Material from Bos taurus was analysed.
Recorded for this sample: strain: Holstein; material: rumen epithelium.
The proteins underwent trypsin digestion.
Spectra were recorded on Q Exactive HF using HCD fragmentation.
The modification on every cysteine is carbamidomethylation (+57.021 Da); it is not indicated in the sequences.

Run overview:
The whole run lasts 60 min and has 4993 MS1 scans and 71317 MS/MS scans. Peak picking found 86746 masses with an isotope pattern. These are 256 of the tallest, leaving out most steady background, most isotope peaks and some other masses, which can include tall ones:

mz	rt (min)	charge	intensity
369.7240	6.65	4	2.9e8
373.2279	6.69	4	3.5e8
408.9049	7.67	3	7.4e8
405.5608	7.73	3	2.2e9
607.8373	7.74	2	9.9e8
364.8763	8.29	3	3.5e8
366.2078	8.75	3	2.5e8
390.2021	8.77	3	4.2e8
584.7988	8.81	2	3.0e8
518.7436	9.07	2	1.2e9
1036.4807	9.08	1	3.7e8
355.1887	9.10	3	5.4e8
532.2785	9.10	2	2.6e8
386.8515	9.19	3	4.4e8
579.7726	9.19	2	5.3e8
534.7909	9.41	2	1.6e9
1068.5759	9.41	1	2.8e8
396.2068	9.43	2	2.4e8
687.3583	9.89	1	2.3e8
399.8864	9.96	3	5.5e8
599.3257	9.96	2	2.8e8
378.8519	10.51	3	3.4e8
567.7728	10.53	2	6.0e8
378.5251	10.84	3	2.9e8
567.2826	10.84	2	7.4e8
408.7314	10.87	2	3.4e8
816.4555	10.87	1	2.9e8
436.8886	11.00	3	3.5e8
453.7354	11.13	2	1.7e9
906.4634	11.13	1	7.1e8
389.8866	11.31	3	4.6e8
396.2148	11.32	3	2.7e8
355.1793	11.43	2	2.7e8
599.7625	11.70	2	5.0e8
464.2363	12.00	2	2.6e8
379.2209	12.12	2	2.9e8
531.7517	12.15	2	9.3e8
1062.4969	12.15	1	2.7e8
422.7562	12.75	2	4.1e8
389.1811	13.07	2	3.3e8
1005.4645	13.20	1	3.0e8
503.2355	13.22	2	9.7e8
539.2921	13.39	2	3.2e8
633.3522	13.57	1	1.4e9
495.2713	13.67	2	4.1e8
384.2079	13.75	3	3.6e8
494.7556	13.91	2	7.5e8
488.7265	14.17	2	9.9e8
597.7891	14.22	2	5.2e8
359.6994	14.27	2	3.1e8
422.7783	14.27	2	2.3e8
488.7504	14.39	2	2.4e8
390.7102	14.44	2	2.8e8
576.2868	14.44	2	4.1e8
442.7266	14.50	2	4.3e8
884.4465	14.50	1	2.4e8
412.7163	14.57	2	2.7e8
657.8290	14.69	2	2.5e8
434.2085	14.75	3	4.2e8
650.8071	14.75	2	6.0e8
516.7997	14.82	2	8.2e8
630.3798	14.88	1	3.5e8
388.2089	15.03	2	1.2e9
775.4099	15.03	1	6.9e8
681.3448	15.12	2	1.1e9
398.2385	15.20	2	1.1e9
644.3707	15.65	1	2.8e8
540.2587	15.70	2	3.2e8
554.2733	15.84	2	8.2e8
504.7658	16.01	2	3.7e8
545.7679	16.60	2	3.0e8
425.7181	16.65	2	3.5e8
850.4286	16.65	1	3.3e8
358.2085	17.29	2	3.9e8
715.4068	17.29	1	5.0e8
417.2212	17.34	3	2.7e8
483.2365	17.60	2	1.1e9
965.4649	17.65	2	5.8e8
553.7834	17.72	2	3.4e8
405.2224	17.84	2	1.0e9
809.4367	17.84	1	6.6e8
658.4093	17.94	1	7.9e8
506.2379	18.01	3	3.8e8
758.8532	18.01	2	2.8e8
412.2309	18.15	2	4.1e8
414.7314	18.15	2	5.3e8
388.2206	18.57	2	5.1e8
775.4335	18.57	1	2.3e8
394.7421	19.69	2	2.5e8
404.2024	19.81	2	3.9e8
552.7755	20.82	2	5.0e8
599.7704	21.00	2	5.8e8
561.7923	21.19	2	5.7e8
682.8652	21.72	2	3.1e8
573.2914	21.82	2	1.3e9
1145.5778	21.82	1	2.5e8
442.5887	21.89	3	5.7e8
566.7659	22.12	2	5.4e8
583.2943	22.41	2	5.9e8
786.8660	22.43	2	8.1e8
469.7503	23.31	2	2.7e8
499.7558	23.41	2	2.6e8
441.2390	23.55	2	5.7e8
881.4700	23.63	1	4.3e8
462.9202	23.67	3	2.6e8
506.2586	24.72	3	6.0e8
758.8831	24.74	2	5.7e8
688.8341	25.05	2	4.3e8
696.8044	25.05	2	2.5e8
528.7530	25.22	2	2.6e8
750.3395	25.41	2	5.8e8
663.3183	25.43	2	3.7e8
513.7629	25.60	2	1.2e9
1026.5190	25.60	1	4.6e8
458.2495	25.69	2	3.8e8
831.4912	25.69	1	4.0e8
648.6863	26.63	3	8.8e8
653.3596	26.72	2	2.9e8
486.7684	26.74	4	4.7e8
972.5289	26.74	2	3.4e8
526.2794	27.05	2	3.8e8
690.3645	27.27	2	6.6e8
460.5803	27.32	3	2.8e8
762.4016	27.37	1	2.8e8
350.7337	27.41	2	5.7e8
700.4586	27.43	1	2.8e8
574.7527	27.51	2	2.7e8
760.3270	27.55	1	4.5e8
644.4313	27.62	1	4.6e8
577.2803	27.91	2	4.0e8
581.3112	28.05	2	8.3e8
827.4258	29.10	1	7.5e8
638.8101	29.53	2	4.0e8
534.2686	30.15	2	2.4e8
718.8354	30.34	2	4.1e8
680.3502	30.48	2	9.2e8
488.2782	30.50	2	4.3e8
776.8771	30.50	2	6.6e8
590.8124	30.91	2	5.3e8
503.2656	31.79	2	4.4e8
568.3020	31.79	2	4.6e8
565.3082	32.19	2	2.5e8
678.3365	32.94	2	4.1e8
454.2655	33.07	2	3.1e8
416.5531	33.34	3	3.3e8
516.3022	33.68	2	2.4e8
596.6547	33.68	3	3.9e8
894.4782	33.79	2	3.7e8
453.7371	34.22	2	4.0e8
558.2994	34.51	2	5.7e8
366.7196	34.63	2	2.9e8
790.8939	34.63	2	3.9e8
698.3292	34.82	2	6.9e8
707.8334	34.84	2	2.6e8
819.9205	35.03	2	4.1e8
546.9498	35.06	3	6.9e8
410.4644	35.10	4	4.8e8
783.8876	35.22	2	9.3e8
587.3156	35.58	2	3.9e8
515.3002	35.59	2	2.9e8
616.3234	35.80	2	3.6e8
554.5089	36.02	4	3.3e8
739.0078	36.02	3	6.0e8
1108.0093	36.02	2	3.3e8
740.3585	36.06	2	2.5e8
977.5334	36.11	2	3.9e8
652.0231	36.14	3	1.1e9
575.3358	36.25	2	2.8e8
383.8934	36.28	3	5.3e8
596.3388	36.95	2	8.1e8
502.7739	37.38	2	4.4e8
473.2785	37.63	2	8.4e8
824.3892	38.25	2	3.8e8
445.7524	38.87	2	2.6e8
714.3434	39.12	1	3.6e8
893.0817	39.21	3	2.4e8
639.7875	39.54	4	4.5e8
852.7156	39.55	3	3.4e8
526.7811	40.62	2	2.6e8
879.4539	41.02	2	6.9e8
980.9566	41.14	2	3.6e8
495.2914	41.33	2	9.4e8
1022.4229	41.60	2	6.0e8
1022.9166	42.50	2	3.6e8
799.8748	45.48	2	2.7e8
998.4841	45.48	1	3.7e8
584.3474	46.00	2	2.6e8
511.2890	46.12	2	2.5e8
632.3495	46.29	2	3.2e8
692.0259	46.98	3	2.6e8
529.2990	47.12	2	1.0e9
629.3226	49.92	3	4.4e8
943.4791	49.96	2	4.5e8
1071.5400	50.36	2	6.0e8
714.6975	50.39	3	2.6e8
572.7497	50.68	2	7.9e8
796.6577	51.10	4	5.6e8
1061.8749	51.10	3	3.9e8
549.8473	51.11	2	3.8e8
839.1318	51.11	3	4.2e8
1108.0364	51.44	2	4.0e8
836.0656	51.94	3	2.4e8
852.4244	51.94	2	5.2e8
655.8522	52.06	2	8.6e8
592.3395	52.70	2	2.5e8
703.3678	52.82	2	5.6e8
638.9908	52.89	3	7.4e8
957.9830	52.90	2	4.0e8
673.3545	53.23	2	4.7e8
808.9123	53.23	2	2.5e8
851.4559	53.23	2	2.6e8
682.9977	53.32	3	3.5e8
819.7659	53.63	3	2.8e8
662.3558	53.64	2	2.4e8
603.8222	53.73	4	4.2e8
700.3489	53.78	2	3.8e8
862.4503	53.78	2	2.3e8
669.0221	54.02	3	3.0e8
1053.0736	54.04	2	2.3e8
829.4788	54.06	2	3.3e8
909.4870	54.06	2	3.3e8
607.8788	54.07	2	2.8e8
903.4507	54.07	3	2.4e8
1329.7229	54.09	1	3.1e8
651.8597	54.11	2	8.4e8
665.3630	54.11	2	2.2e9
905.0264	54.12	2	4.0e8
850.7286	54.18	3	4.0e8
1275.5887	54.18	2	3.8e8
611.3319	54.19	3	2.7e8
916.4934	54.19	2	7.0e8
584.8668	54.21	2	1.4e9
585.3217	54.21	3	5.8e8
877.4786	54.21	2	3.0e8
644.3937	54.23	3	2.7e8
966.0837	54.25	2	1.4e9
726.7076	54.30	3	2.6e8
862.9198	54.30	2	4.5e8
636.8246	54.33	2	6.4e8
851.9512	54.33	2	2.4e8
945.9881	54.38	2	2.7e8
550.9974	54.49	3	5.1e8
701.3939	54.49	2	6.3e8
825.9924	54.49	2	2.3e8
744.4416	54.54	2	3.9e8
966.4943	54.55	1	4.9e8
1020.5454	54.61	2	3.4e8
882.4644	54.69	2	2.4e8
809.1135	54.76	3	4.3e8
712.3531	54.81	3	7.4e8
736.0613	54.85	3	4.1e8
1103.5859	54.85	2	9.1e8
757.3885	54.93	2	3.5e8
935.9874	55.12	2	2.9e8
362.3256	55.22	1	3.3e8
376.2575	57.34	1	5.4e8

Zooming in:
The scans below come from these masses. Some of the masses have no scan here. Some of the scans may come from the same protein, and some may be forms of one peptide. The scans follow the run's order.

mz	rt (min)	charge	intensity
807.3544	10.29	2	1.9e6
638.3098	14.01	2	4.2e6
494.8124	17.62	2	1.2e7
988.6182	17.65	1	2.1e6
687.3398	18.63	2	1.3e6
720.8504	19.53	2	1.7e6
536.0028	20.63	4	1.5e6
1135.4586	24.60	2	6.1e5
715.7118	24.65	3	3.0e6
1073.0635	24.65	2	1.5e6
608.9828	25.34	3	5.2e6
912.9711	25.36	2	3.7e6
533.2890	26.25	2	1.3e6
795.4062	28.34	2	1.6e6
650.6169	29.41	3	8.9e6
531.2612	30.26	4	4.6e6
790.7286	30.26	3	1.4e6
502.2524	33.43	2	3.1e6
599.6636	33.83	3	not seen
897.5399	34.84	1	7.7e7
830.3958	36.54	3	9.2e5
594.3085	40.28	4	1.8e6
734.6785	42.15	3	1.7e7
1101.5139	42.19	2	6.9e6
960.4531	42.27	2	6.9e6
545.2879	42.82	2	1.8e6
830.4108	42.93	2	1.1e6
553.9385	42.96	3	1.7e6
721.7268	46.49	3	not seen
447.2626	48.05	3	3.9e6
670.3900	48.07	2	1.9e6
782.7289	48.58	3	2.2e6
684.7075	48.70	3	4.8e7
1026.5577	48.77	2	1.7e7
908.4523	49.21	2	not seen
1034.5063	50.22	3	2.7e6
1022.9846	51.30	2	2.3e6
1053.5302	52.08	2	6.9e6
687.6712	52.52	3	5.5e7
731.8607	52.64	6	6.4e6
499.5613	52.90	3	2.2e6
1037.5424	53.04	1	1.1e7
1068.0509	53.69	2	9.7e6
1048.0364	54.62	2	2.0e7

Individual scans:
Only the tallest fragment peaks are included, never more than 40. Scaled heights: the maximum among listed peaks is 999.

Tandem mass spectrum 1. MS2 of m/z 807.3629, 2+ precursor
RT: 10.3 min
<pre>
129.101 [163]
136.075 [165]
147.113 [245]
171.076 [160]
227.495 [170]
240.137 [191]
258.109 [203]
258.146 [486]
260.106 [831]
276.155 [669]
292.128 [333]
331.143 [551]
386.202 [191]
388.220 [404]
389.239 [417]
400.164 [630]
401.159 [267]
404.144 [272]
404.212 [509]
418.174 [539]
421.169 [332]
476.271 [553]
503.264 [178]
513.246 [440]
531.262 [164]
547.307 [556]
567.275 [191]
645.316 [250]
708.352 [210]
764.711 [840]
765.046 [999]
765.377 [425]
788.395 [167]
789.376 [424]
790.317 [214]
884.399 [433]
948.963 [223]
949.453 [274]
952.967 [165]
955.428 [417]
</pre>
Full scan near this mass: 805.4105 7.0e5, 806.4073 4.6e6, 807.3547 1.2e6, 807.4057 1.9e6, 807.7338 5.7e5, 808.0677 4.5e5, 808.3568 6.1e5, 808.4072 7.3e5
Shortlist: {"EEEASLAGGASGHQDR": "60%", "YVCGGGCGANASALEK": "20%"}
From: Ly6/PLAUR domain-containing protein 3 (LYPD3, F1MHK5), if the peptide is right
Explained peaks (first sequence): y9 884.399, y10 955.428

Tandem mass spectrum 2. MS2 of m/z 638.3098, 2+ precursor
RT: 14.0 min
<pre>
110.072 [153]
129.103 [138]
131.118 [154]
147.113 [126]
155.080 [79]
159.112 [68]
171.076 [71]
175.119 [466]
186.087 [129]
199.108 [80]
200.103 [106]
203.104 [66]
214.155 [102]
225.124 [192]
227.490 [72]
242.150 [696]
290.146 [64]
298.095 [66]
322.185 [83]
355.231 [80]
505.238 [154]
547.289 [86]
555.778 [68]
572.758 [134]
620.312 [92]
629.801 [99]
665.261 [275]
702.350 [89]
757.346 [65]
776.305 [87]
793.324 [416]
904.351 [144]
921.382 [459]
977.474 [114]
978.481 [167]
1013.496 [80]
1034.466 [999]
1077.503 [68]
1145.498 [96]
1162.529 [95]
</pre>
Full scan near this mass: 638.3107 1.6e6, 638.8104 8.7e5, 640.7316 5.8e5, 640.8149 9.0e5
Shortlist: {"IQLQQCSQDR": "99%"}
From: Ly6/PLAUR domain-containing protein 3 (LYPD3, F1MHK5)
Explained peaks: y1 175.119, a2 214.155, b2-NH3 225.124, b2 242.150, y2 290.146, b3 355.231, y4 505.238, y9-H2O++ 572.758, precursor-NH3++ 629.801, y5 665.261, y6-NH3 776.305, y6 793.324, y7-NH3 904.351, y7 921.382, y8 1034.466, y9-NH3 1145.498, y9 1162.529

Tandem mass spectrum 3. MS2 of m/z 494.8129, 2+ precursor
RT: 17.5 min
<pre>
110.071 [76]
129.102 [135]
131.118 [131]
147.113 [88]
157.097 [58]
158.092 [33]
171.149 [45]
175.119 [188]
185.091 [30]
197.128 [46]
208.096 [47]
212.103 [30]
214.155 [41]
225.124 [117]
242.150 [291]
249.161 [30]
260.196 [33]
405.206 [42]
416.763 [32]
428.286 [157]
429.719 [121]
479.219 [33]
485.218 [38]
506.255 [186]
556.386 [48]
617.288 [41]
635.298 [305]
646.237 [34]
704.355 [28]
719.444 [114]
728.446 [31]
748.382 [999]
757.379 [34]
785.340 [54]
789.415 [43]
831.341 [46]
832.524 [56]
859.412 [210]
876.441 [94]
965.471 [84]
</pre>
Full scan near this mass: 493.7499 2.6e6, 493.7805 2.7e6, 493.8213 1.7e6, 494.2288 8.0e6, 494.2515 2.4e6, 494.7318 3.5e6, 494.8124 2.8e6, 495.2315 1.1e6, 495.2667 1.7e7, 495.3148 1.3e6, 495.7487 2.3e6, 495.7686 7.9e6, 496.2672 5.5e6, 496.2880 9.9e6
Shortlist: {"GVIYKPAIK": "99%"}
From: Carbonic anhydrase (CA12, F1MPL2)
Explained peaks: a2 129.102, y1 147.113, b2 157.097, y2 260.196, y7++ 416.763, y4 428.286, y5 556.386, y6 719.444, y7 832.524

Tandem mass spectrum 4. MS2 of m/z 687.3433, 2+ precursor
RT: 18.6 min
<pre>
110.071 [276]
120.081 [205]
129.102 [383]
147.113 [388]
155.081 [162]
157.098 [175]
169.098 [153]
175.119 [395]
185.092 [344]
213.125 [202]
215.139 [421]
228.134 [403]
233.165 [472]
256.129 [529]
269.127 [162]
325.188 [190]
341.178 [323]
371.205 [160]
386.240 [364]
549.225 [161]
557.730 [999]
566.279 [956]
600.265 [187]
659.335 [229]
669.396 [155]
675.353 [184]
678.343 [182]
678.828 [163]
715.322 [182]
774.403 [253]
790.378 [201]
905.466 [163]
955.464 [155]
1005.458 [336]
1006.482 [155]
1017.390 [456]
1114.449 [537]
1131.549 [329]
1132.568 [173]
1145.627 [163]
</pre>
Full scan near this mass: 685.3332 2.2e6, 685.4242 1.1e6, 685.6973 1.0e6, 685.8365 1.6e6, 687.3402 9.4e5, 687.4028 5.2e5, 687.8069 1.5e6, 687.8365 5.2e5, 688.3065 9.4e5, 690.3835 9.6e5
Shortlist: {"SPALSQMN(+0.98)GTPAAK": "95%"}
From: MYB binding protein 1a (MYBBP1A, E1BKX3)
Explained peaks: y1-H2O 129.102, y1 147.113, a2 157.098, b2 185.092, a3 228.134, b3 256.129, y4 386.240, y7 659.335, precursor-NH3++ 678.828, y8 790.378, y10 1005.458

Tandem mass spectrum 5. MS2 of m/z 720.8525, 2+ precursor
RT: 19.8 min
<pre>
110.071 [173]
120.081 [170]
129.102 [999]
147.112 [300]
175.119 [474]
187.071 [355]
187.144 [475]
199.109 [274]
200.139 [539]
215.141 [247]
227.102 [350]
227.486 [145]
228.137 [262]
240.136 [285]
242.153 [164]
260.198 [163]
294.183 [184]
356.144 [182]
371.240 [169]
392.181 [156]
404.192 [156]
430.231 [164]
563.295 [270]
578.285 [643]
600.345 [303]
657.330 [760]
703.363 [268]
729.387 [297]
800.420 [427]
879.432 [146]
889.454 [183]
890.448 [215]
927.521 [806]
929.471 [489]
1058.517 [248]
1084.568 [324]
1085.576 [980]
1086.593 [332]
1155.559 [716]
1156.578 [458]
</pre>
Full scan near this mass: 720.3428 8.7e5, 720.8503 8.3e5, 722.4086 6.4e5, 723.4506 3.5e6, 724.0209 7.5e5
Shortlist: {"EGVPEEAEGTAPVR": "99%"}
From: AHNAK nucleoprotein 2 (AHNAK2, A0A3Q1MK97)
Explained peaks: y1 175.119, b2 187.071, internal PEE 356.144, y3 371.240, y11++ 578.285, y6 600.345, y7 729.387, y8 800.420, y9 929.471, y10 1058.517, y11 1155.559

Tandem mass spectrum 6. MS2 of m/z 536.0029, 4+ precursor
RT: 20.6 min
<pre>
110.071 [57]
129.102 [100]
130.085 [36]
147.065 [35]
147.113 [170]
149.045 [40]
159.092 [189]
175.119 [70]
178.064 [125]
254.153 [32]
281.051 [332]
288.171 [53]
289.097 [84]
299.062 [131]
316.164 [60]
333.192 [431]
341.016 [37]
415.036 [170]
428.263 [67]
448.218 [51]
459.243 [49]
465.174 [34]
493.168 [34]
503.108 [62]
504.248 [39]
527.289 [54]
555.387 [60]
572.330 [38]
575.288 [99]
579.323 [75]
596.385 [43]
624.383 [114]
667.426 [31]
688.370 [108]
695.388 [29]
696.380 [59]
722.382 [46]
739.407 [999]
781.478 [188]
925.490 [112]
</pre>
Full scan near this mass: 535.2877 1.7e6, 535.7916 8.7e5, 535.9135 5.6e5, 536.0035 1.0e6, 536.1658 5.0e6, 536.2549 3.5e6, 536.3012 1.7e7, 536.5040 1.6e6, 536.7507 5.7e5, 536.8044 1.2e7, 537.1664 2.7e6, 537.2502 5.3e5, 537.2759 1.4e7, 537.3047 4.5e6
Shortlist: {"HGLTADEDEKQDTEIFHR": "60%"}
From: Sodium/hydrogen exchanger (SLC9A3, F1MU00), if the peptide is right
Explained peaks: Imm-H 110.071, y1 175.119, y3 459.243, y4 572.330

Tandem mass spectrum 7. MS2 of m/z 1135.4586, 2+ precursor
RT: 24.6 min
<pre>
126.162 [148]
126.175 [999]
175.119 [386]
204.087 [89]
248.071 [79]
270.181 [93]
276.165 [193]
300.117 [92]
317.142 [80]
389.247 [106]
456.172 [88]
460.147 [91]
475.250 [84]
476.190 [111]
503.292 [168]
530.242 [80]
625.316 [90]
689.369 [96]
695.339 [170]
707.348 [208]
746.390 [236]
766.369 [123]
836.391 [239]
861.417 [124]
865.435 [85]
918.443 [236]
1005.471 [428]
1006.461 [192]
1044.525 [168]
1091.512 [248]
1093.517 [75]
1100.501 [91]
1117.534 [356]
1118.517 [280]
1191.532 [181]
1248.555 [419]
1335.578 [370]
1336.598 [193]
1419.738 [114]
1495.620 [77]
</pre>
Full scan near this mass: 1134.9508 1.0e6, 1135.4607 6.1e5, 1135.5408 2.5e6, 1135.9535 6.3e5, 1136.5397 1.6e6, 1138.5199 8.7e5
Shortlist: not identified

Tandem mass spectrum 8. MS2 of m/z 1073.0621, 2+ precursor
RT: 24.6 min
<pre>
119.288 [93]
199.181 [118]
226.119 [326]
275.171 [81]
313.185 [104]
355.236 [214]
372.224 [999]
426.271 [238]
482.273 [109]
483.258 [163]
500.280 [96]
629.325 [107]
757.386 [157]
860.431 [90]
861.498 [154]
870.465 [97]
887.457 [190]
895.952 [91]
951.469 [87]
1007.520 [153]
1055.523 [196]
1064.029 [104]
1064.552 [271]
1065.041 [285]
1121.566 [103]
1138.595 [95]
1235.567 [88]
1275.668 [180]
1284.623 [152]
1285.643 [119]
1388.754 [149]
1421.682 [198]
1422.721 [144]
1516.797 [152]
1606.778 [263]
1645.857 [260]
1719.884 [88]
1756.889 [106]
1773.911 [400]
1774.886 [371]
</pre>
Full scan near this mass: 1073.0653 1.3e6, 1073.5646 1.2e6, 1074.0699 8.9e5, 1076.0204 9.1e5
Shortlist: {"LLQALGQHYNHLQEQPQK": "99%"}
From: MYB binding protein 1a (MYBBP1A, E1BKX3)
Explained peaks: a2 199.181, internal QP 226.119, y2 275.171, internal LQA 313.185, b3 355.236, y3 372.224, b4 426.271, y4-H2O 482.273, y4-NH3 483.258, y4 500.280, y5 629.325, y6 757.386, y14++ 860.431, b8 861.498, y7 870.465, b15++ 887.457, y15++ 895.952, y16-NH3++ 951.469, y8 1007.520, precursor-NH3++ 1064.552, y9 1121.566, b10 1138.595, b11 1275.668, y10 1284.623, b12 1388.754, y11 1421.682, b13 1516.797, y13 1606.778, b14 1645.857, y14 1719.884, b15-NH3 1756.889, b15 1773.911

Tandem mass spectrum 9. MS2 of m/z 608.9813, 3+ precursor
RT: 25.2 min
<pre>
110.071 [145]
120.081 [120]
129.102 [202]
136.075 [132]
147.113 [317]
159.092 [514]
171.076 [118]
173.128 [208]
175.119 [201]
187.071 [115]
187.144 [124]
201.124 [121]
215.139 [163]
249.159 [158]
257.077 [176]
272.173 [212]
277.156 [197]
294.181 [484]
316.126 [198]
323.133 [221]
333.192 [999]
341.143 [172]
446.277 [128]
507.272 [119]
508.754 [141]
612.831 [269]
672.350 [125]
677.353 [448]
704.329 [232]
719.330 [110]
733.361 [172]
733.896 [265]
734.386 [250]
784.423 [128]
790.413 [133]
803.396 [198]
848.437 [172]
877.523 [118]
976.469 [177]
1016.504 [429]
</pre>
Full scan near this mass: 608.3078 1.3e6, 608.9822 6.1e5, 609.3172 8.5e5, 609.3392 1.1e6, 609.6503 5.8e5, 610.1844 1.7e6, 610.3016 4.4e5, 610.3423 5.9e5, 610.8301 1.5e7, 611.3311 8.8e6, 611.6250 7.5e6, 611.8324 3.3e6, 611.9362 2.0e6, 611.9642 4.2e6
Shortlist: {"EGATLEGERPLPVEAEK": "99%"}
From: Hepatoma-derived growth factor (HDGF, Q9XSK7)
Explained peaks: y1-H2O 129.102, y1 147.113, b2 187.071, b4-H2O 341.143, y11++ 612.831, y6 672.350, y12++ 677.353, y13++ 733.896, y14++ 784.423, y16++ 848.437

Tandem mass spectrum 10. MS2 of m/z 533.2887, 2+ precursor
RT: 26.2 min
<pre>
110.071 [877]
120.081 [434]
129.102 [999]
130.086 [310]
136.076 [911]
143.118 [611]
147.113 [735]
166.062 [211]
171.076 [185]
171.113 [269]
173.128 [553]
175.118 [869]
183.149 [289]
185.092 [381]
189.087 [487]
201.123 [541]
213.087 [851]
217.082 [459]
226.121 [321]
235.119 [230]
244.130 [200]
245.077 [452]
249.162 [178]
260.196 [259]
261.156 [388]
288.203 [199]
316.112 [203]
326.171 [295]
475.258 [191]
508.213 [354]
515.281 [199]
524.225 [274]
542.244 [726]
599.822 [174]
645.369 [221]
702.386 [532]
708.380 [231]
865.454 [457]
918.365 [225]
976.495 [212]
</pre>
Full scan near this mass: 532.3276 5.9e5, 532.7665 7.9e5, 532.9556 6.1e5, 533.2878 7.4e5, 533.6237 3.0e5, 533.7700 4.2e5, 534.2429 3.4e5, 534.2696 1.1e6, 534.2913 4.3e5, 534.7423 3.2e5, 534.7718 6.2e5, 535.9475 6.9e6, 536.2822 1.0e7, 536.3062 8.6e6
Shortlist: {"STAQLYNLR": "65%", "KWAEQYLK": "5%"}
From: Pentatricopeptide repeat domain 1 (PTCD1, A0A3Q1MQ62), if the peptide is right
Explained peaks (first sequence): Imm-Y 136.076, b2-H2O 171.076, y1 175.118, b2 189.087, y2 288.203

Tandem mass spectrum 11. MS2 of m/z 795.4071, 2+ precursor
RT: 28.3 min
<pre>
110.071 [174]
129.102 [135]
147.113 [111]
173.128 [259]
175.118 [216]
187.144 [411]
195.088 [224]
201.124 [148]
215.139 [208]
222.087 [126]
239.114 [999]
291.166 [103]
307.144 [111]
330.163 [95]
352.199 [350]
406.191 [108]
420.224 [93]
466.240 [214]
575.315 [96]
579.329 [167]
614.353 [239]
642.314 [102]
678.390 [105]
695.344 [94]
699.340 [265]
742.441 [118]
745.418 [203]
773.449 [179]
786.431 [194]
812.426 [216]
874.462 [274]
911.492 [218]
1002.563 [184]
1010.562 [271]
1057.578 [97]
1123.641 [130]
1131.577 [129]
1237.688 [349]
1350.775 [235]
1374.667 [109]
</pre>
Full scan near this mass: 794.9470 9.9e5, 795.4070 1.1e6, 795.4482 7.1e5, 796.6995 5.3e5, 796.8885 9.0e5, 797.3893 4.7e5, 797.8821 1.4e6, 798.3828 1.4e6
Shortlist: {"SLEEEKEAVTEAVR": "99%"}
From: Serine--tRNA ligase, mitochondrial (SARS2, Q9N0F3)
Explained peaks: a2 173.128, y1 175.118, b2 201.124, b3 330.163, y5 575.315, y12++ 695.344, b13-H2O++ 699.340, y7 745.418, y8 874.462, y9 1002.563

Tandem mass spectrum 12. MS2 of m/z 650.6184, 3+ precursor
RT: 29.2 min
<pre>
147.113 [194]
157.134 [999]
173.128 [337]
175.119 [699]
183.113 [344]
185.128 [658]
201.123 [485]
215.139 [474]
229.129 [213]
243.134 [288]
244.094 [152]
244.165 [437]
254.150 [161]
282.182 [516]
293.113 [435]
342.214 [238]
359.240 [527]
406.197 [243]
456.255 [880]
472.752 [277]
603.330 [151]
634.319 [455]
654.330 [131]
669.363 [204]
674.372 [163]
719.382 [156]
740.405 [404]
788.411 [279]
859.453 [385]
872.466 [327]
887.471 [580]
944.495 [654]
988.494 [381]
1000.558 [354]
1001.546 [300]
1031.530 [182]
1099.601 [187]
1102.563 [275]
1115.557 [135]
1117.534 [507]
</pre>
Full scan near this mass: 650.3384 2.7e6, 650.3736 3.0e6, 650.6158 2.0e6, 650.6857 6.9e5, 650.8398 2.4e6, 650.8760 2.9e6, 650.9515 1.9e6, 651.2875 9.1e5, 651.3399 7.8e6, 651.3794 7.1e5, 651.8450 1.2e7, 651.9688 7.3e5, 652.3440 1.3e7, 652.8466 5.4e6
Shortlist: {"LETDLYCTHMDDPSPR": "60%"}
From: Carbonic anhydrase (CA12, F1MPL2), if the peptide is right
Explained peaks: y1 175.119, a2 215.139, b2 243.134, y4 456.255

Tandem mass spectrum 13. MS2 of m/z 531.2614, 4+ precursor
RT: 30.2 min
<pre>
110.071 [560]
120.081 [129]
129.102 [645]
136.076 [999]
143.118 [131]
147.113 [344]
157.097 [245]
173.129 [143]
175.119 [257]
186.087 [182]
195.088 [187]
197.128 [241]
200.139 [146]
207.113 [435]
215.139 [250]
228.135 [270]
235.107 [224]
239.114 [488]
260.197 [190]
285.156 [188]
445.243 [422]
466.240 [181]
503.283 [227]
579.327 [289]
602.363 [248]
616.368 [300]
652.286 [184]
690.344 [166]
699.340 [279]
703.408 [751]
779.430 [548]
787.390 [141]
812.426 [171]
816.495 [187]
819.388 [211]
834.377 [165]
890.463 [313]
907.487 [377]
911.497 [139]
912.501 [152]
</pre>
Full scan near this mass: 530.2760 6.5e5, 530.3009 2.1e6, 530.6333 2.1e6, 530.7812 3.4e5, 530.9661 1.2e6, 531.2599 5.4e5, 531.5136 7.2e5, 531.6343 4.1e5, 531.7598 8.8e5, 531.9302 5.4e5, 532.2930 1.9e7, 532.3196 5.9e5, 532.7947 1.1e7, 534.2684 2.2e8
Shortlist: {"YAVNTHCHADHITGSGLLR": "90%"}
From: Persulfide dioxygenase ETHE1, mitochondrial (ETHE1, Q3T094)
Explained peaks: Imm-H 110.071, Imm-Y 136.076, y1 175.119, a2 207.113, b2 235.107, internal AVN 285.156, y6 602.363, y7 703.408, y14++ 787.390, y8 816.495

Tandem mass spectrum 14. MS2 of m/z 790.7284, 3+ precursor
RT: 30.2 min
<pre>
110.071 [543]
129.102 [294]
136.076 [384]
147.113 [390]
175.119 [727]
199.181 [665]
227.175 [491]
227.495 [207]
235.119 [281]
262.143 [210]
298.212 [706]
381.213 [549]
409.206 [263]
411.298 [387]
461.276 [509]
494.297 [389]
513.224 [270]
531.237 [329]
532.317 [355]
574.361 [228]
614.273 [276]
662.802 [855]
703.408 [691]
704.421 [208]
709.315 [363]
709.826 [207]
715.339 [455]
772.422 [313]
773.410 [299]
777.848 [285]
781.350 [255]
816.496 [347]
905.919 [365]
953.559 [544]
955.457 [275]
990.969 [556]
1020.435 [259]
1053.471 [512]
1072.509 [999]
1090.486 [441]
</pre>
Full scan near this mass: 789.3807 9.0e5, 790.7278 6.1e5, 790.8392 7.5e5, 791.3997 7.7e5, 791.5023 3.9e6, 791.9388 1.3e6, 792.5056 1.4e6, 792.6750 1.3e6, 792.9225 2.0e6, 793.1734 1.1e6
Shortlist: {"LLYAVNTHCHADHITGSGLLR + a sodium ion in place of a proton (+21.982 Da) (site open)": "40%"}
From: Persulfide dioxygenase ETHE1, mitochondrial (ETHE1, Q3T094), if the peptide is right
Explained peaks: Imm-H 110.071, Imm-Y 136.076, y1 175.119, a2 199.181, b2 227.175, b4 461.276, y7 703.408, b12++ 709.315, y19+++ 715.339, b13++ 777.848, y8 816.496, y16++ 905.919, y9 953.559, y17++ 955.457, y18++ 990.969, b9 1072.509

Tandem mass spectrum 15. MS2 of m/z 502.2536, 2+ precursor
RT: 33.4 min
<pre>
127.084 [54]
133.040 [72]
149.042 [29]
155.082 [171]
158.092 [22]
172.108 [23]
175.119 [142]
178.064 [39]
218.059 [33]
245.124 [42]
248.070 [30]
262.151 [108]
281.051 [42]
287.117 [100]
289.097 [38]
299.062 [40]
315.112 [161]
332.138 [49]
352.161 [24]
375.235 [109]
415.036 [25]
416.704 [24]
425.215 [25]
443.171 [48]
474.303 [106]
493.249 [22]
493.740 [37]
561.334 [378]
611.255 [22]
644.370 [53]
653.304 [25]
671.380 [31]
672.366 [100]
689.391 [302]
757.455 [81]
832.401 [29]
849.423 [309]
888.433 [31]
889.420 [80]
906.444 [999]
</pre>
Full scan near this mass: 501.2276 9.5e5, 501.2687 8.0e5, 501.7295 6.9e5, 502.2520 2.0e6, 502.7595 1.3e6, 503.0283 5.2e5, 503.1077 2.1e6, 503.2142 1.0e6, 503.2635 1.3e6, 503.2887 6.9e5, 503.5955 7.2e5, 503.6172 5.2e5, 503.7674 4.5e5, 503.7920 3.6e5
Shortlist: {"PGCQSVISR": "99%"}
From: Persulfide dioxygenase ETHE1, mitochondrial (ETHE1, Q3T094)
Explained peaks: b2 155.082, y1-NH3 158.092, y1 175.119, internal GC 218.059, y2-NH3 245.124, y2 262.151, a3 287.117, internal CQ 289.097, b3 315.112, y3 375.235, y7-NH3++ 416.704, y7++ 425.215, b4 443.171, y4 474.303, precursor-H2O++ 493.249, precursor-NH3++ 493.740, y5 561.334, b6-H2O 611.255, y6-H2O 671.380, y6-NH3 672.366, y6 689.391, y7-NH3 832.401, y7 849.423, y8-H2O 888.433, y8-NH3 889.420, y8 906.444

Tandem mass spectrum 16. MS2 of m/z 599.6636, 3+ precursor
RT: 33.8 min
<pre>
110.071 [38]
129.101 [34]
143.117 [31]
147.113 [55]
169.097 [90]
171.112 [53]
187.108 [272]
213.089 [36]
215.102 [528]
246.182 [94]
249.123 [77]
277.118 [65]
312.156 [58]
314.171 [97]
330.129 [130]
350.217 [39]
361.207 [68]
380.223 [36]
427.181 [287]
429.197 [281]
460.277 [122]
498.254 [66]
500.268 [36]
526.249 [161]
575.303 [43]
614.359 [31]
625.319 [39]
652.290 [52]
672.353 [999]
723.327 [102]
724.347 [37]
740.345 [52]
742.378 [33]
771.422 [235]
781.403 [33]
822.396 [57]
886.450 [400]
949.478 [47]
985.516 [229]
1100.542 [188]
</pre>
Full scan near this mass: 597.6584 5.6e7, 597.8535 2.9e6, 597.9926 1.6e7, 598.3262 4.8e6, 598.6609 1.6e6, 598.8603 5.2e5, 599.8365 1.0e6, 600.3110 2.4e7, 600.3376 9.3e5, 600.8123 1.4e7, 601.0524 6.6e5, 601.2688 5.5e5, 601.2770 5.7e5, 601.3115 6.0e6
Shortlist: {"VLHVVGDKPAFSFQPR": "90%"}
From: Serine--tRNA ligase, mitochondrial (SARS2, Q9N0F3)
Explained peaks: Imm-H 110.071, b3 350.217, y11++ 625.319, y6 781.403, y8 949.478

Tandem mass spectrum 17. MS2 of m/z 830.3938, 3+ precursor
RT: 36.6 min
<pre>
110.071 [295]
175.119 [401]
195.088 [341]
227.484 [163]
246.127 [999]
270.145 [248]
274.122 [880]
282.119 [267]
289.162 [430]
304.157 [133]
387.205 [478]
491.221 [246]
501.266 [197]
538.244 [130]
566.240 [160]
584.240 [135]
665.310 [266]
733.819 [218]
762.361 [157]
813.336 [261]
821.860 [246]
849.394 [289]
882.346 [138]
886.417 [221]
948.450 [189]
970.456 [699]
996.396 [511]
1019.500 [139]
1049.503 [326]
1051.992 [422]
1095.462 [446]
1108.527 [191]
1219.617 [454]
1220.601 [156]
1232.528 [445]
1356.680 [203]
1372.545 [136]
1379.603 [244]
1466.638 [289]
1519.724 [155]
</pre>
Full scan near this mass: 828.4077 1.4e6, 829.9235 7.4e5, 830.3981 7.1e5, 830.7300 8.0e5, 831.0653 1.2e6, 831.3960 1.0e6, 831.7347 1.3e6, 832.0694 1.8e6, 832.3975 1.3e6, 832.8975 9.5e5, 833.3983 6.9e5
Shortlist: {"CLIYPAHDYHGLTVSTVEEER": "99%"}
From: Persulfide dioxygenase ETHE1, mitochondrial (ETHE1, Q3T094)
Explained peaks: Imm-H 110.071, y1 175.119, internal HG 195.088, a2 246.127, b2 274.122, y2 304.157, b3 387.205, y6 762.361, y7 849.394, y15++ 886.417, y8 948.450, b8 970.456, y9 1049.503, y18++ 1051.992, y19++ 1108.527, y11 1219.617, y12 1356.680, y13 1519.724

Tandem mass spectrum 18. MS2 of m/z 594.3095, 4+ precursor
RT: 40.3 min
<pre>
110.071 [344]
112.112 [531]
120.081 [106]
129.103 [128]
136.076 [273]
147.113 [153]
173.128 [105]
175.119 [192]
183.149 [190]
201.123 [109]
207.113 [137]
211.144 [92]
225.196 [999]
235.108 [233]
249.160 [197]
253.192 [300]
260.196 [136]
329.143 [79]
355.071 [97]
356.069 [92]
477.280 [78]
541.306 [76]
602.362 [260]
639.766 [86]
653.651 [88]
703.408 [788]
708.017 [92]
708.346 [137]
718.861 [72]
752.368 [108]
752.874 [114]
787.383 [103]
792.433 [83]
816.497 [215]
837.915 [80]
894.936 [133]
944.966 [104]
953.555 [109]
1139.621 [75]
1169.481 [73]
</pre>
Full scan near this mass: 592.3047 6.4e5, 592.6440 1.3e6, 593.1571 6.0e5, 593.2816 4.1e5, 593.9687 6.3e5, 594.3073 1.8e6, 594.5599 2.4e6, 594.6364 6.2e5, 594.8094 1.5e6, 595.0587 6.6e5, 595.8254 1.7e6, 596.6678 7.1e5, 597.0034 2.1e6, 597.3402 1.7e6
Against scan 13, the neutral mass is about 252.19 Da heavier. The peaks in common include that scan's y1, y6, y7, y8 and y14++.
Shortlist: {"(+26.02)-LLYAVNTHCHADHITGSGLLR": "75%"}
From: Persulfide dioxygenase ETHE1, mitochondrial (ETHE1, Q3T094), if the peptide is right
Explained peaks: Imm-H 110.071, a1 112.112, Imm-Y 136.076, y1 175.119, internal YA-CO 207.113, a2 225.196, internal YA 235.108, b2 253.192, y9++ 477.280, y6 602.362, y18+++ 653.651, y7 703.408, y19+++ 708.017, y19+++ isotope 708.346, y13++ 718.861, y14++ 787.383, y8 816.497, y15++ 837.915, y16++ 894.936, y9 953.555, y11 1139.621

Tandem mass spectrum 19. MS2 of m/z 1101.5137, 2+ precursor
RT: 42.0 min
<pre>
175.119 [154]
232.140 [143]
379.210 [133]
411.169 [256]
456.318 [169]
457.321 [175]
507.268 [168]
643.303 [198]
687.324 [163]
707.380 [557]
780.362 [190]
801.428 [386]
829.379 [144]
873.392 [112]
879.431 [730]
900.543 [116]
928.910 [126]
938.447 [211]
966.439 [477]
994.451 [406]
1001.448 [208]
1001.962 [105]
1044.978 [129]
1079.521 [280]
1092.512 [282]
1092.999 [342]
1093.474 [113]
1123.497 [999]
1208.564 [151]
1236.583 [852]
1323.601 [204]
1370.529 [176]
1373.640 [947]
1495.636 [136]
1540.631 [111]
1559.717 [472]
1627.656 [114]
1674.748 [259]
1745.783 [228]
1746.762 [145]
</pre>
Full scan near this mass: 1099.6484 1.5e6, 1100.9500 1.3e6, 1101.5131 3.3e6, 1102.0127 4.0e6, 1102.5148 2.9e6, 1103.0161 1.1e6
Shortlist: {"LSGAQADWHIEDGDSIQFGR": "99%"}
From: Persulfide dioxygenase ETHE1, mitochondrial (ETHE1, Q3T094)
Explained peaks: y1 175.119, y2 232.140, y3 379.210, y4 507.268, b7 643.303, y12++ 687.324, y6 707.380, y13++ 780.362, b8 829.379, y15++ 873.392, y8 879.431, y16-NH3++ 928.910, a9 938.447, b9 966.439, y9 994.451, y18++ 1001.448, y19++ 1044.978, b10 1079.521, precursor-H2O++ 1092.512, precursor-NH3++ 1092.999, y10 1123.497, b11 1208.564, y11 1236.583, b12 1323.601, y12 1373.640, b14 1495.636, y13 1559.717, y14 1674.748, y15 1745.783

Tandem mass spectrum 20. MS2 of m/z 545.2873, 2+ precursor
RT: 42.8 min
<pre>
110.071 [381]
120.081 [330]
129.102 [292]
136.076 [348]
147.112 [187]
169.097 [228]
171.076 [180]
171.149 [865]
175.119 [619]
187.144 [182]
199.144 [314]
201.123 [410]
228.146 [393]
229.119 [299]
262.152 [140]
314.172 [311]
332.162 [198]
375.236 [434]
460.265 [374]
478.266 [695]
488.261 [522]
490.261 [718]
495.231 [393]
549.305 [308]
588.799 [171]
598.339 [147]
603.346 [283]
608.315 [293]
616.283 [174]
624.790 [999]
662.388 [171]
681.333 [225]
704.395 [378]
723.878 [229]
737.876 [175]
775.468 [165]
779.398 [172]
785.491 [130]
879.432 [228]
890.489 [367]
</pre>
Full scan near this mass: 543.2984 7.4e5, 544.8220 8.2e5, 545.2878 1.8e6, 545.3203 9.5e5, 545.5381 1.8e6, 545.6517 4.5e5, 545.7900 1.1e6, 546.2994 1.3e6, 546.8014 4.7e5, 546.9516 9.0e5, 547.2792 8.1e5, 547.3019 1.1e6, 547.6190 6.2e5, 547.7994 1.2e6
Shortlist: {"LPSFGWSPAK": "60%"}
From: AHNAK nucleoprotein 2 (AHNAK2, A0A3Q1MK97), if the peptide is right
Explained peaks: Imm-F 120.081, y1-H2O 129.102, y1 147.112, y2-NH3 201.123, y6-H2O++ 314.172, y8 879.432
Likely also present: VVDLLAPYAK (2+, m/z 544.82): b2 199.144, y4 478.266, y5 549.305, y6 662.388, y7 775.468

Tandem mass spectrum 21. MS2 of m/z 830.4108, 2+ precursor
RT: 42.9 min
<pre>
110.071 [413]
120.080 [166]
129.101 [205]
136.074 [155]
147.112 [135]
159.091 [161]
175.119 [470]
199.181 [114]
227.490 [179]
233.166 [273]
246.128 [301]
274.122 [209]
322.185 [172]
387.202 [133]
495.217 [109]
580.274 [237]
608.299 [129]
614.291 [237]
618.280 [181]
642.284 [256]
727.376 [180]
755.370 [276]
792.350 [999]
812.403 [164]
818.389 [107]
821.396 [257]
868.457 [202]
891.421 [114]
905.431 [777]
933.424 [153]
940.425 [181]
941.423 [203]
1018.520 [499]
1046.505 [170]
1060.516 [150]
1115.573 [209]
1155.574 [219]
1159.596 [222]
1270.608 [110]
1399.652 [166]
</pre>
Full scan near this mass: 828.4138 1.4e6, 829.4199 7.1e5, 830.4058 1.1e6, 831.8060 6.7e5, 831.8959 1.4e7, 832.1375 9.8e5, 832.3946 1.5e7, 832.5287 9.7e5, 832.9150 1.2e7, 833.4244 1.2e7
Shortlist: {"FIEDHLLPDEEFR": "90%"}
From: 2'-5' oligoadenylate synthase (OAS1Y, F1MV66)
Explained peaks: Imm-H 110.071, Imm-F 120.080, y1 175.119, a2 233.166, y2 322.185, internal IEDH 495.217, y4 580.274, a5 614.291, b5 642.284, a6 727.376, b6 755.370, y6 792.350, precursor-H2O++ 821.396, b7 868.457, y7 905.431, y8 1018.520, y9 1155.574, y10 1270.608, y11 1399.652

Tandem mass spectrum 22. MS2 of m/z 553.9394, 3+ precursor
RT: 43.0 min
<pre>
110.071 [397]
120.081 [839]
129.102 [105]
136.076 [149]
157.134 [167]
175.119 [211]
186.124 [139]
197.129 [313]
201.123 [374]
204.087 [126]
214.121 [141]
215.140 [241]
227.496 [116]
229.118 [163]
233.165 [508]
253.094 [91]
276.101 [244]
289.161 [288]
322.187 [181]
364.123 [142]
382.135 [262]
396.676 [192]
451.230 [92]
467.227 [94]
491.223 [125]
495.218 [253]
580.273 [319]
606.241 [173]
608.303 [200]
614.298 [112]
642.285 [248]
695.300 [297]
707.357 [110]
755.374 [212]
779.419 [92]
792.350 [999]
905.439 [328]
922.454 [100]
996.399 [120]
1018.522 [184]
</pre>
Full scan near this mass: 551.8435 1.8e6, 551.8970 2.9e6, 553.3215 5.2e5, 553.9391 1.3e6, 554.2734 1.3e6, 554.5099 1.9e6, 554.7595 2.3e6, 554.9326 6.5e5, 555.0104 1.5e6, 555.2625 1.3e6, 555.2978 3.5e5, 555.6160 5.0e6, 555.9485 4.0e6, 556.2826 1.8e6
Same neutral mass as scan 21, in a different charge state and at about the same time. Recurring here: that scan's b5, b6, y1, y2, y4, y6, y7 and y8.
Shortlist: {"FIEDHLLPDEEFR": "99%"}
From: 2'-5' oligoadenylate synthase (OAS1Y, F1MV66)
Explained peaks: Imm-H 110.071, Imm-F 120.081, y1 175.119, a2 233.165, internal DH 253.094, y2 322.187, internal EDH-H2O 364.123, internal EDH 382.135, y6++ 396.676, y3 451.230, internal IEDH 495.218, y4 580.273, b5 642.285, y5 695.300, b6 755.374, y6 792.350, y7 905.439, y8 1018.522

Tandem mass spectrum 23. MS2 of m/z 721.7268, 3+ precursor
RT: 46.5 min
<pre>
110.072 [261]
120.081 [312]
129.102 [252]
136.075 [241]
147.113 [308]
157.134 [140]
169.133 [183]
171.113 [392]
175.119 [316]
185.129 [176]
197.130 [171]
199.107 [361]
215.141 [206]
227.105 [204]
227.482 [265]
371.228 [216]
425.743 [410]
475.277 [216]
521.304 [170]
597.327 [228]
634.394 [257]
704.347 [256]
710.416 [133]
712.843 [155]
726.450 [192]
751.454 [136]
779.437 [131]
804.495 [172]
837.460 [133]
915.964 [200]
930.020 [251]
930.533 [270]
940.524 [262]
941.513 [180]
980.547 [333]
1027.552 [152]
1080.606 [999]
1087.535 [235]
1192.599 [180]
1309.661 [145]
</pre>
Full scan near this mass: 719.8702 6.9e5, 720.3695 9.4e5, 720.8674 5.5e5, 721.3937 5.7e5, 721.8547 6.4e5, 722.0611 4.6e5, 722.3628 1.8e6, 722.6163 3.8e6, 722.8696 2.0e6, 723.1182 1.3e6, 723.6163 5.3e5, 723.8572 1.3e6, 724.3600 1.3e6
Shortlist: unassigned

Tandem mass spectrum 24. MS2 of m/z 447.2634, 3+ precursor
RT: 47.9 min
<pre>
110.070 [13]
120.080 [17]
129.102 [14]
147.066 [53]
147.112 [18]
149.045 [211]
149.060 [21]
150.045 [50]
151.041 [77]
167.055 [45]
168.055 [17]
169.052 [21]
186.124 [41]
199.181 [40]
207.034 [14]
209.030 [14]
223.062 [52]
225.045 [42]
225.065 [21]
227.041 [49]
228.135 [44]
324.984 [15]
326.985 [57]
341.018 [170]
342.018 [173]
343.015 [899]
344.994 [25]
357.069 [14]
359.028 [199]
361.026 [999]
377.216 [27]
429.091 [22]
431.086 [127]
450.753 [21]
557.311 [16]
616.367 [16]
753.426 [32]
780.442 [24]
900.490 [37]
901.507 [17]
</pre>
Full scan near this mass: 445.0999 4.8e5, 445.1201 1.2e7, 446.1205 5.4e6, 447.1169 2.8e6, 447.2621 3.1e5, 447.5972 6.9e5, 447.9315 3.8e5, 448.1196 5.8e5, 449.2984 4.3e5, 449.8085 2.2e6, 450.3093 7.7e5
Shortlist: {"ILNVFHELNLK": "90%"}
From: Sodium/hydrogen exchanger (SLC9A3, F1MU00)
Explained peaks: Imm-H 110.070, Imm-F 120.080, y1-H2O 129.102, y1 147.112, a2 199.181, y6++ 377.216, y7++ 450.753, y9++ 557.311, y5 616.367, y6 753.426, y7 900.490

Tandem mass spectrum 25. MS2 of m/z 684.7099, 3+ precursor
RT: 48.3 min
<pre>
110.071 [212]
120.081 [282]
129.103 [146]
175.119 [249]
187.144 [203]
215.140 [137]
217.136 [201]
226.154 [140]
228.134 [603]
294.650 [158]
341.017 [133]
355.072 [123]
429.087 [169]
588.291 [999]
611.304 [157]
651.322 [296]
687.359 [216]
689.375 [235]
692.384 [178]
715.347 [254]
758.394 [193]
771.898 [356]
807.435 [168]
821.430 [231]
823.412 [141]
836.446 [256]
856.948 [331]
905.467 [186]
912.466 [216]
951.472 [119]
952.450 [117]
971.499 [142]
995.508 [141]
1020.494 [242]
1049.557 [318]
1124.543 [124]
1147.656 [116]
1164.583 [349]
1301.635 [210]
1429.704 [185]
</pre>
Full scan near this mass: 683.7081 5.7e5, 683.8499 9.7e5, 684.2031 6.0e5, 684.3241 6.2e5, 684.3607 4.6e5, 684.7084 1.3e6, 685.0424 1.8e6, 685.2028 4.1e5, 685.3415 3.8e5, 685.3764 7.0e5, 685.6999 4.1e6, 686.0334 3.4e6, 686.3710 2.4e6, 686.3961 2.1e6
Shortlist: {"LNLPKPQQIDFAVPANMR": "90%"}
From: Persulfide dioxygenase ETHE1, mitochondrial (ETHE1, Q3T094)
Explained peaks: Imm-F 120.081, y1 175.119, b2 228.134, y5++ 294.650, y5 588.291, y6 687.359, y7 758.394, y8 905.467, y9 1020.494, b10 1147.656
Likely also present: ITQAVLGAHDGGVFGLCALR (3+, m/z 685.70): b2 215.140, y6 689.375, y7 836.446, y10 1049.557, y11 1164.583, y12 1301.635, y14 1429.704

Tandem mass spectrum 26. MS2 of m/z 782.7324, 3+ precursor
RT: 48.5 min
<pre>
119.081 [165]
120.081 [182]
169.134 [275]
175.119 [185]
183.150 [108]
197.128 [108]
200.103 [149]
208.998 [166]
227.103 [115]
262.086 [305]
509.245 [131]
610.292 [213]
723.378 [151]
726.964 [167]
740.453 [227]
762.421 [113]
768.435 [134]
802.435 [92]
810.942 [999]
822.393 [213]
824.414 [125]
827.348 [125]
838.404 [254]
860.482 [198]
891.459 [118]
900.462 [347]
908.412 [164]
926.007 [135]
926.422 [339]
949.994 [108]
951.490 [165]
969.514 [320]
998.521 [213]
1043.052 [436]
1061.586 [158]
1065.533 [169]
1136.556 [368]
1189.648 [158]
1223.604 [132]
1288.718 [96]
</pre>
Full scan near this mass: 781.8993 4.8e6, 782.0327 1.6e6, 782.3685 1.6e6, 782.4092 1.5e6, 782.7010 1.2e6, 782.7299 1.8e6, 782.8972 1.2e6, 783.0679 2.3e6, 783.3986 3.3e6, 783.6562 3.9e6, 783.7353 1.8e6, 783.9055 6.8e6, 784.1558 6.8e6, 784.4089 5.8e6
Shortlist: {"TCFSMVPAVQQELDARPQLR": "90%"}
From: Isochorismatase domain-containing protein 2 (ISOC2, Q32KX0)
Explained peaks: Imm-F 120.081, internal VP-CO 169.134, y1 175.119, internal VP 197.128, b2 262.086, y6 740.453, y13++ 762.421, y14-NH3++ 802.435, y14++ 810.942, y15++ 860.482, y16++ 926.007, y17++ 969.514, y18++ 1043.052
Likely also present: KPGMFFNPEESELDLTYGNR (3+, m/z 782.03): y4 509.245, y5 610.292, y6 723.378, b7 822.393, y7 838.404, y8 951.490

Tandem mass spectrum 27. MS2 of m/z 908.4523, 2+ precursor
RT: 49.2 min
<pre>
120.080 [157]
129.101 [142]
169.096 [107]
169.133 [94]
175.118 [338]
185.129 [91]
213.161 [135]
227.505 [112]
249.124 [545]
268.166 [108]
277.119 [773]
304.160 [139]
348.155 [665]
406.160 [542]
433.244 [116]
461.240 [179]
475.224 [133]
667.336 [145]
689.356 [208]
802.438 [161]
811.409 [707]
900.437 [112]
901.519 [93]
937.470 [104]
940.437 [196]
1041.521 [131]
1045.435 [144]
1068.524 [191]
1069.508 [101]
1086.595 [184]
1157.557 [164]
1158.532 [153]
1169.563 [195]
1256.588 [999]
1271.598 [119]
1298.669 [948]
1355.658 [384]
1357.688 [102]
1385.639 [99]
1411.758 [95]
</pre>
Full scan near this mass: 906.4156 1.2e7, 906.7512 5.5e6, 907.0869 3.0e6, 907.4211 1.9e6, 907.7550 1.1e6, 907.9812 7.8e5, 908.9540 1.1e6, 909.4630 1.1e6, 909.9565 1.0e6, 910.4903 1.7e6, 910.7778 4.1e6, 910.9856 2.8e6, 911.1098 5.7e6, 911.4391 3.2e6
Shortlist: {"FEALVSTQEPGTFSFR": "99%"}
From: Plexin-B2 (PLXNB2, G3X755)
Explained peaks: Imm-F 120.080, y1 175.118, internal AL 185.129, internal LV 213.161, a2 249.124, b2 277.119, b3 348.155, a4 433.244, b4 461.240, y7 811.409, y10 1169.563, y11 1256.588, y12 1355.658

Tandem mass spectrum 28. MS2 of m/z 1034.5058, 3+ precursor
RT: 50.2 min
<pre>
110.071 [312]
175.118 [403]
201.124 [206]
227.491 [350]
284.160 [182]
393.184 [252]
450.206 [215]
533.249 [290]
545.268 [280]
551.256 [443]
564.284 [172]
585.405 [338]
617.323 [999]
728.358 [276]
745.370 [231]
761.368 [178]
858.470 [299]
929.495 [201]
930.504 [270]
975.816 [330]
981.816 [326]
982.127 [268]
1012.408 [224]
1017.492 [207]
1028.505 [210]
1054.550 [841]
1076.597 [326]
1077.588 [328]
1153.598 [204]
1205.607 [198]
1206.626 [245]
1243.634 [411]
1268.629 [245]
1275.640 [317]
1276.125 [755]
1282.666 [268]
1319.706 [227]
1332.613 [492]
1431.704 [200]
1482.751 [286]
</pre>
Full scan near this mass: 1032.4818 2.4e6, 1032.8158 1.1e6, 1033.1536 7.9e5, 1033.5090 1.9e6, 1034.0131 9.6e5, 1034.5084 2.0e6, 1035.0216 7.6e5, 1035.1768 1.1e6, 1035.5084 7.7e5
Shortlist: {"ASPGHTP(+15.99)GCVTFVLNDHSMAFTGDALLIR isolated at M+1": "50%", "ASPGHTPGCVTFVLNDHSM(+15.99)AFTGDALLIR isolated at M+1": "5%"}
From: Persulfide dioxygenase ETHE1, mitochondrial (ETHE1, Q3T094), if the peptide is right
Explained peaks (first sequence): Imm-H 110.071, y1 175.118, internal PGHT 393.184, b5 450.206, b6-H2O 533.249, b6 551.256, y5 585.405, precursor-NH3+++ 1028.505, y10 1076.597, y23++ 1275.640

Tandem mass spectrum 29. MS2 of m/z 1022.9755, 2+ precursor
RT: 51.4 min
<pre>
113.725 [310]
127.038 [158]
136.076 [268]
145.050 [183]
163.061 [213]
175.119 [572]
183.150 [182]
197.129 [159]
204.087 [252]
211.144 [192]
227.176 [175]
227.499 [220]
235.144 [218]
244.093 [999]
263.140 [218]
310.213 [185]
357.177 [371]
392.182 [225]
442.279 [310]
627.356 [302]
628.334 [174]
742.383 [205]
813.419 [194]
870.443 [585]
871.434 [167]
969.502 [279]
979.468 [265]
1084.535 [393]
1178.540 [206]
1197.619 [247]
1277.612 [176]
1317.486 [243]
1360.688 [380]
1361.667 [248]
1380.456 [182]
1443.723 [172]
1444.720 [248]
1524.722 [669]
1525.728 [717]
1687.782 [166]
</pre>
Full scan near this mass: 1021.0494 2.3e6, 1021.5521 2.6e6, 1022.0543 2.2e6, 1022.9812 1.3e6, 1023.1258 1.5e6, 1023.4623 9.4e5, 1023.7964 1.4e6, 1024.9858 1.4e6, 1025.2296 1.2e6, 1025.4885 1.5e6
Shortlist: {"DQIYPEYVIEYTEPER isolated at M+1": "35%"}
From: Zinc finger CCCH-type containing, antiviral 1 (ZC3HAV1, E1BCF8), if the peptide is right
Explained peaks: Imm-Y 136.076, y1 175.119, b2 244.093, b3 357.177, internal EYV 392.182, y12 1524.722, y12 isotope 1525.728, y13 1687.782

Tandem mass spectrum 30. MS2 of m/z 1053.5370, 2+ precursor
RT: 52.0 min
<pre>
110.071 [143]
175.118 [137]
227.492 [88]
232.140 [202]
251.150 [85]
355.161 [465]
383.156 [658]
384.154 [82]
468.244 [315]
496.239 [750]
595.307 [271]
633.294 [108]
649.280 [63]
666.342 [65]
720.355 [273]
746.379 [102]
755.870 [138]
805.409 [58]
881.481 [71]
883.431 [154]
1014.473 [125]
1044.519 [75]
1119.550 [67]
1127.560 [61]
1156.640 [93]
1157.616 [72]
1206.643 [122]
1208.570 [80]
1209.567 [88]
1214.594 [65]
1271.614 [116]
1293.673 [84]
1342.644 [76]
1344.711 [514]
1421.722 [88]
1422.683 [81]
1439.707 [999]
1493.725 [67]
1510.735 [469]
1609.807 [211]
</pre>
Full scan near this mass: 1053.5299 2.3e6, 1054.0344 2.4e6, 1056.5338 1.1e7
Shortlist: {"PSCGGLLQSPIDLHDDILR": "85%"}
From: Carbonic anhydrase (CA12, F1MPL2)
Explained peaks: Imm-H 110.071, y1 175.118, y10-NH3++ 595.307, y7 881.481, precursor-H2O++ 1044.519, y10 1206.643, y11 1293.673, y12 1421.722

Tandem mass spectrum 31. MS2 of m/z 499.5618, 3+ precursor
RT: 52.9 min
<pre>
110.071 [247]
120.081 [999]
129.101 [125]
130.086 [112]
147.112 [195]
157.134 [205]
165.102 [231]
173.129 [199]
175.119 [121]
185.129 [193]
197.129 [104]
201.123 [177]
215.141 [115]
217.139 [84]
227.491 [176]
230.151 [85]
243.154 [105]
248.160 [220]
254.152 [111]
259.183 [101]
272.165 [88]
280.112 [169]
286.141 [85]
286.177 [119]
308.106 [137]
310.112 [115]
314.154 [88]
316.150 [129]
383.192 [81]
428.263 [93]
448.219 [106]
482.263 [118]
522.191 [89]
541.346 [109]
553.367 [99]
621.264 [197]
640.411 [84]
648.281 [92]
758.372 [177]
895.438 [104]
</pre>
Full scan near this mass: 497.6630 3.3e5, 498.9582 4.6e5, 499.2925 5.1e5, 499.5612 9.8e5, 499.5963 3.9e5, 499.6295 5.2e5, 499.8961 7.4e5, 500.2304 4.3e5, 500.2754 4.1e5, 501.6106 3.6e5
Shortlist: {"FCFFHSFFETK": "99%"}
From: MYB binding protein 1a (MYBBP1A, E1BKX3)
Explained peaks: Imm-H 110.071, Imm-F 120.081, y1-H2O 129.101, y1-NH3 130.086, y1 147.112, y2-H2O 230.151, y2 248.160, a2 280.112, b2 308.106, y7++ 448.219, y6 758.372, y7 895.438

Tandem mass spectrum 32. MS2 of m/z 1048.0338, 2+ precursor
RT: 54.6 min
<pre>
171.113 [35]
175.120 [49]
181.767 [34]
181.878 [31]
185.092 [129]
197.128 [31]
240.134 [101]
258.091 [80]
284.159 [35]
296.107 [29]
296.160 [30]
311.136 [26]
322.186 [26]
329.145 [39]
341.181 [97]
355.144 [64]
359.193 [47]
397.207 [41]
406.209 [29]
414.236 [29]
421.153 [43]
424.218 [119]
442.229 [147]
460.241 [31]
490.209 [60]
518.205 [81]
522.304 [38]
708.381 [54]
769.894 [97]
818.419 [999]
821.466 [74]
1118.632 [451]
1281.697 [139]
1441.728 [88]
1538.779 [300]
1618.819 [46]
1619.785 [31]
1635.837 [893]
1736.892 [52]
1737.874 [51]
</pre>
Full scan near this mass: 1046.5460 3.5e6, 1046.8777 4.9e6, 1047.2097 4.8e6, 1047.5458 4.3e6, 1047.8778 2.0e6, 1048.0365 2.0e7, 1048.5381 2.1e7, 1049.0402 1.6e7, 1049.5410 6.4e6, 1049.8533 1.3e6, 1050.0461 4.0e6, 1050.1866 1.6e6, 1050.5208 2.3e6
Shortlist: {"GSLTTPPCYPTVLWTVFR": "99%"}
From: Carbonic anhydrase (CA12, F1MPL2)
Explained peaks: y1 175.120, b3-H2O 240.134, internal PC 258.091, internal TPP 296.160, y2 322.186, b4-H2O 341.181, internal PPC 355.144, b4 359.193, internal TTPP 397.207, internal PCY 421.153, b5-H2O 442.229, b5 460.241, internal PPCY 518.205, y4 522.304, y5 708.381, y12++ 769.894, y13++ 818.419, y6 821.466, y9 1118.632, y10 1281.697, y11 1441.728, y12 1538.779, y13-NH3 1618.819, y13 1635.837, y14 1736.892

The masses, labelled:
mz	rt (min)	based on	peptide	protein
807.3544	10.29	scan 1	EEEASLAGGASGHQDR (uncertain)	LYPD3, if the peptide is right
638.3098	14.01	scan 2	IQLQQCSQDR	LYPD3
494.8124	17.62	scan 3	GVIYKPAIK	CA12
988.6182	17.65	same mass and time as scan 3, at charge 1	GVIYKPAIK	CA12
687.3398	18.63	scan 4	SPALSQMN(+0.98)GTPAAK	MYBBP1A
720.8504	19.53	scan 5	EGVPEEAEGTAPVR	AHNAK2
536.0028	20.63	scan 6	HGLTADEDEKQDTEIFHR (uncertain)	SLC9A3, if the peptide is right
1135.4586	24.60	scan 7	unknown	-
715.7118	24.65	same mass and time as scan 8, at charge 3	LLQALGQHYNHLQEQPQK	MYBBP1A
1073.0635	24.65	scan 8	LLQALGQHYNHLQEQPQK	MYBBP1A
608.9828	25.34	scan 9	EGATLEGERPLPVEAEK	HDGF
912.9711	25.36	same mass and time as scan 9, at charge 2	EGATLEGERPLPVEAEK	HDGF
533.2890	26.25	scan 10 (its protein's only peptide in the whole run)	STAQLYNLR (uncertain)	PTCD1, if the peptide is right (rests on one peptide)
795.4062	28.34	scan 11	SLEEEKEAVTEAVR	SARS2
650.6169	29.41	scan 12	LETDLYCTHMDDPSPR (uncertain)	CA12, if the peptide is right
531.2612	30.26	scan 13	YAVNTHCHADHITGSGLLR	ETHE1
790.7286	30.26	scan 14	LLYAVNTHCHADHITGSGLLR, carrying a sodium ion in place of a proton (+21.982 Da) at an undetermined site (only a guess)	ETHE1, if the peptide is right
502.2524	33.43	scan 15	PGCQSVISR	ETHE1
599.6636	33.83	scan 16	VLHVVGDKPAFSFQPR	SARS2
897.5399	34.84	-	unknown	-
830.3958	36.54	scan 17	CLIYPAHDYHGLTVSTVEEER	ETHE1
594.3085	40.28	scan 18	(+26.02)-LLYAVNTHCHADHITGSGLLR (uncertain)	ETHE1, if the peptide is right
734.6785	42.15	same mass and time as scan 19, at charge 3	LSGAQADWHIEDGDSIQFGR	ETHE1
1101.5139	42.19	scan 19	LSGAQADWHIEDGDSIQFGR	ETHE1
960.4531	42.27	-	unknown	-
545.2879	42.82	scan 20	LPSFGWSPAK (uncertain)	AHNAK2, if the peptide is right
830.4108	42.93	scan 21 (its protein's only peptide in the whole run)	FIEDHLLPDEEFR	OAS1Y (rests on one peptide)
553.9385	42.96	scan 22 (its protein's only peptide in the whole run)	FIEDHLLPDEEFR	OAS1Y (rests on one peptide)
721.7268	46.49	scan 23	unknown	-
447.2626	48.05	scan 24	ILNVFHELNLK	SLC9A3
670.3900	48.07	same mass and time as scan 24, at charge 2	ILNVFHELNLK	SLC9A3
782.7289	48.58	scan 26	TCFSMVPAVQQELDARPQLR	ISOC2
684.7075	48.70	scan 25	LNLPKPQQIDFAVPANMR	ETHE1
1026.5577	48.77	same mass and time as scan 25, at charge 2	LNLPKPQQIDFAVPANMR	ETHE1
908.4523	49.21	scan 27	FEALVSTQEPGTFSFR	PLXNB2
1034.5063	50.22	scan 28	ASPGHTP(+15.99)GCVTFVLNDHSMAFTGDALLIR isolated at M+1 (uncertain)	ETHE1, if the peptide is right
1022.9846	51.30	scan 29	DQIYPEYVIEYTEPER isolated at M+1 (only a guess)	ZC3HAV1, if the peptide is right
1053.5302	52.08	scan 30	PSCGGLLQSPIDLHDDILR	CA12
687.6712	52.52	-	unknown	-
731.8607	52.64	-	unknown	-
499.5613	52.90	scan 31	FCFFHSFFETK	MYBBP1A
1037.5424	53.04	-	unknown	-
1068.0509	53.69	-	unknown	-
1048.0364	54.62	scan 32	GSLTTPPCYPTVLWTVFR	CA12

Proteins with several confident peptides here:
- Scans 3, 30 and 32: 3 peptides of Carbonic anhydrase (CA12, F1MPL2). These scans cover residues 48-66, 223-240 and 340-348 of its 355 residues. Scan 12 may belong here too.
- Scans 4, 8 and 31: 3 peptides of MYB binding protein 1a (MYBBP1A, E1BKX3). These scans cover residues 166-183, 482-492 and 1241-1254 of its 1353 residues.
- Scans 11 and 16: 2 peptides of Serine--tRNA ligase, mitochondrial (SARS2, Q9N0F3). These scans cover residues 105-118 and 188-203 of its 518 residues.
- Scans 13, 15, 17, 19 and 25: 5 peptides of Persulfide dioxygenase ETHE1, mitochondrial (ETHE1, Q3T094). These scans cover residues 74-92, 96-124, 189-209 and 229-246 of its 254 residues. Scans 14, 18 and 28 may belong here too.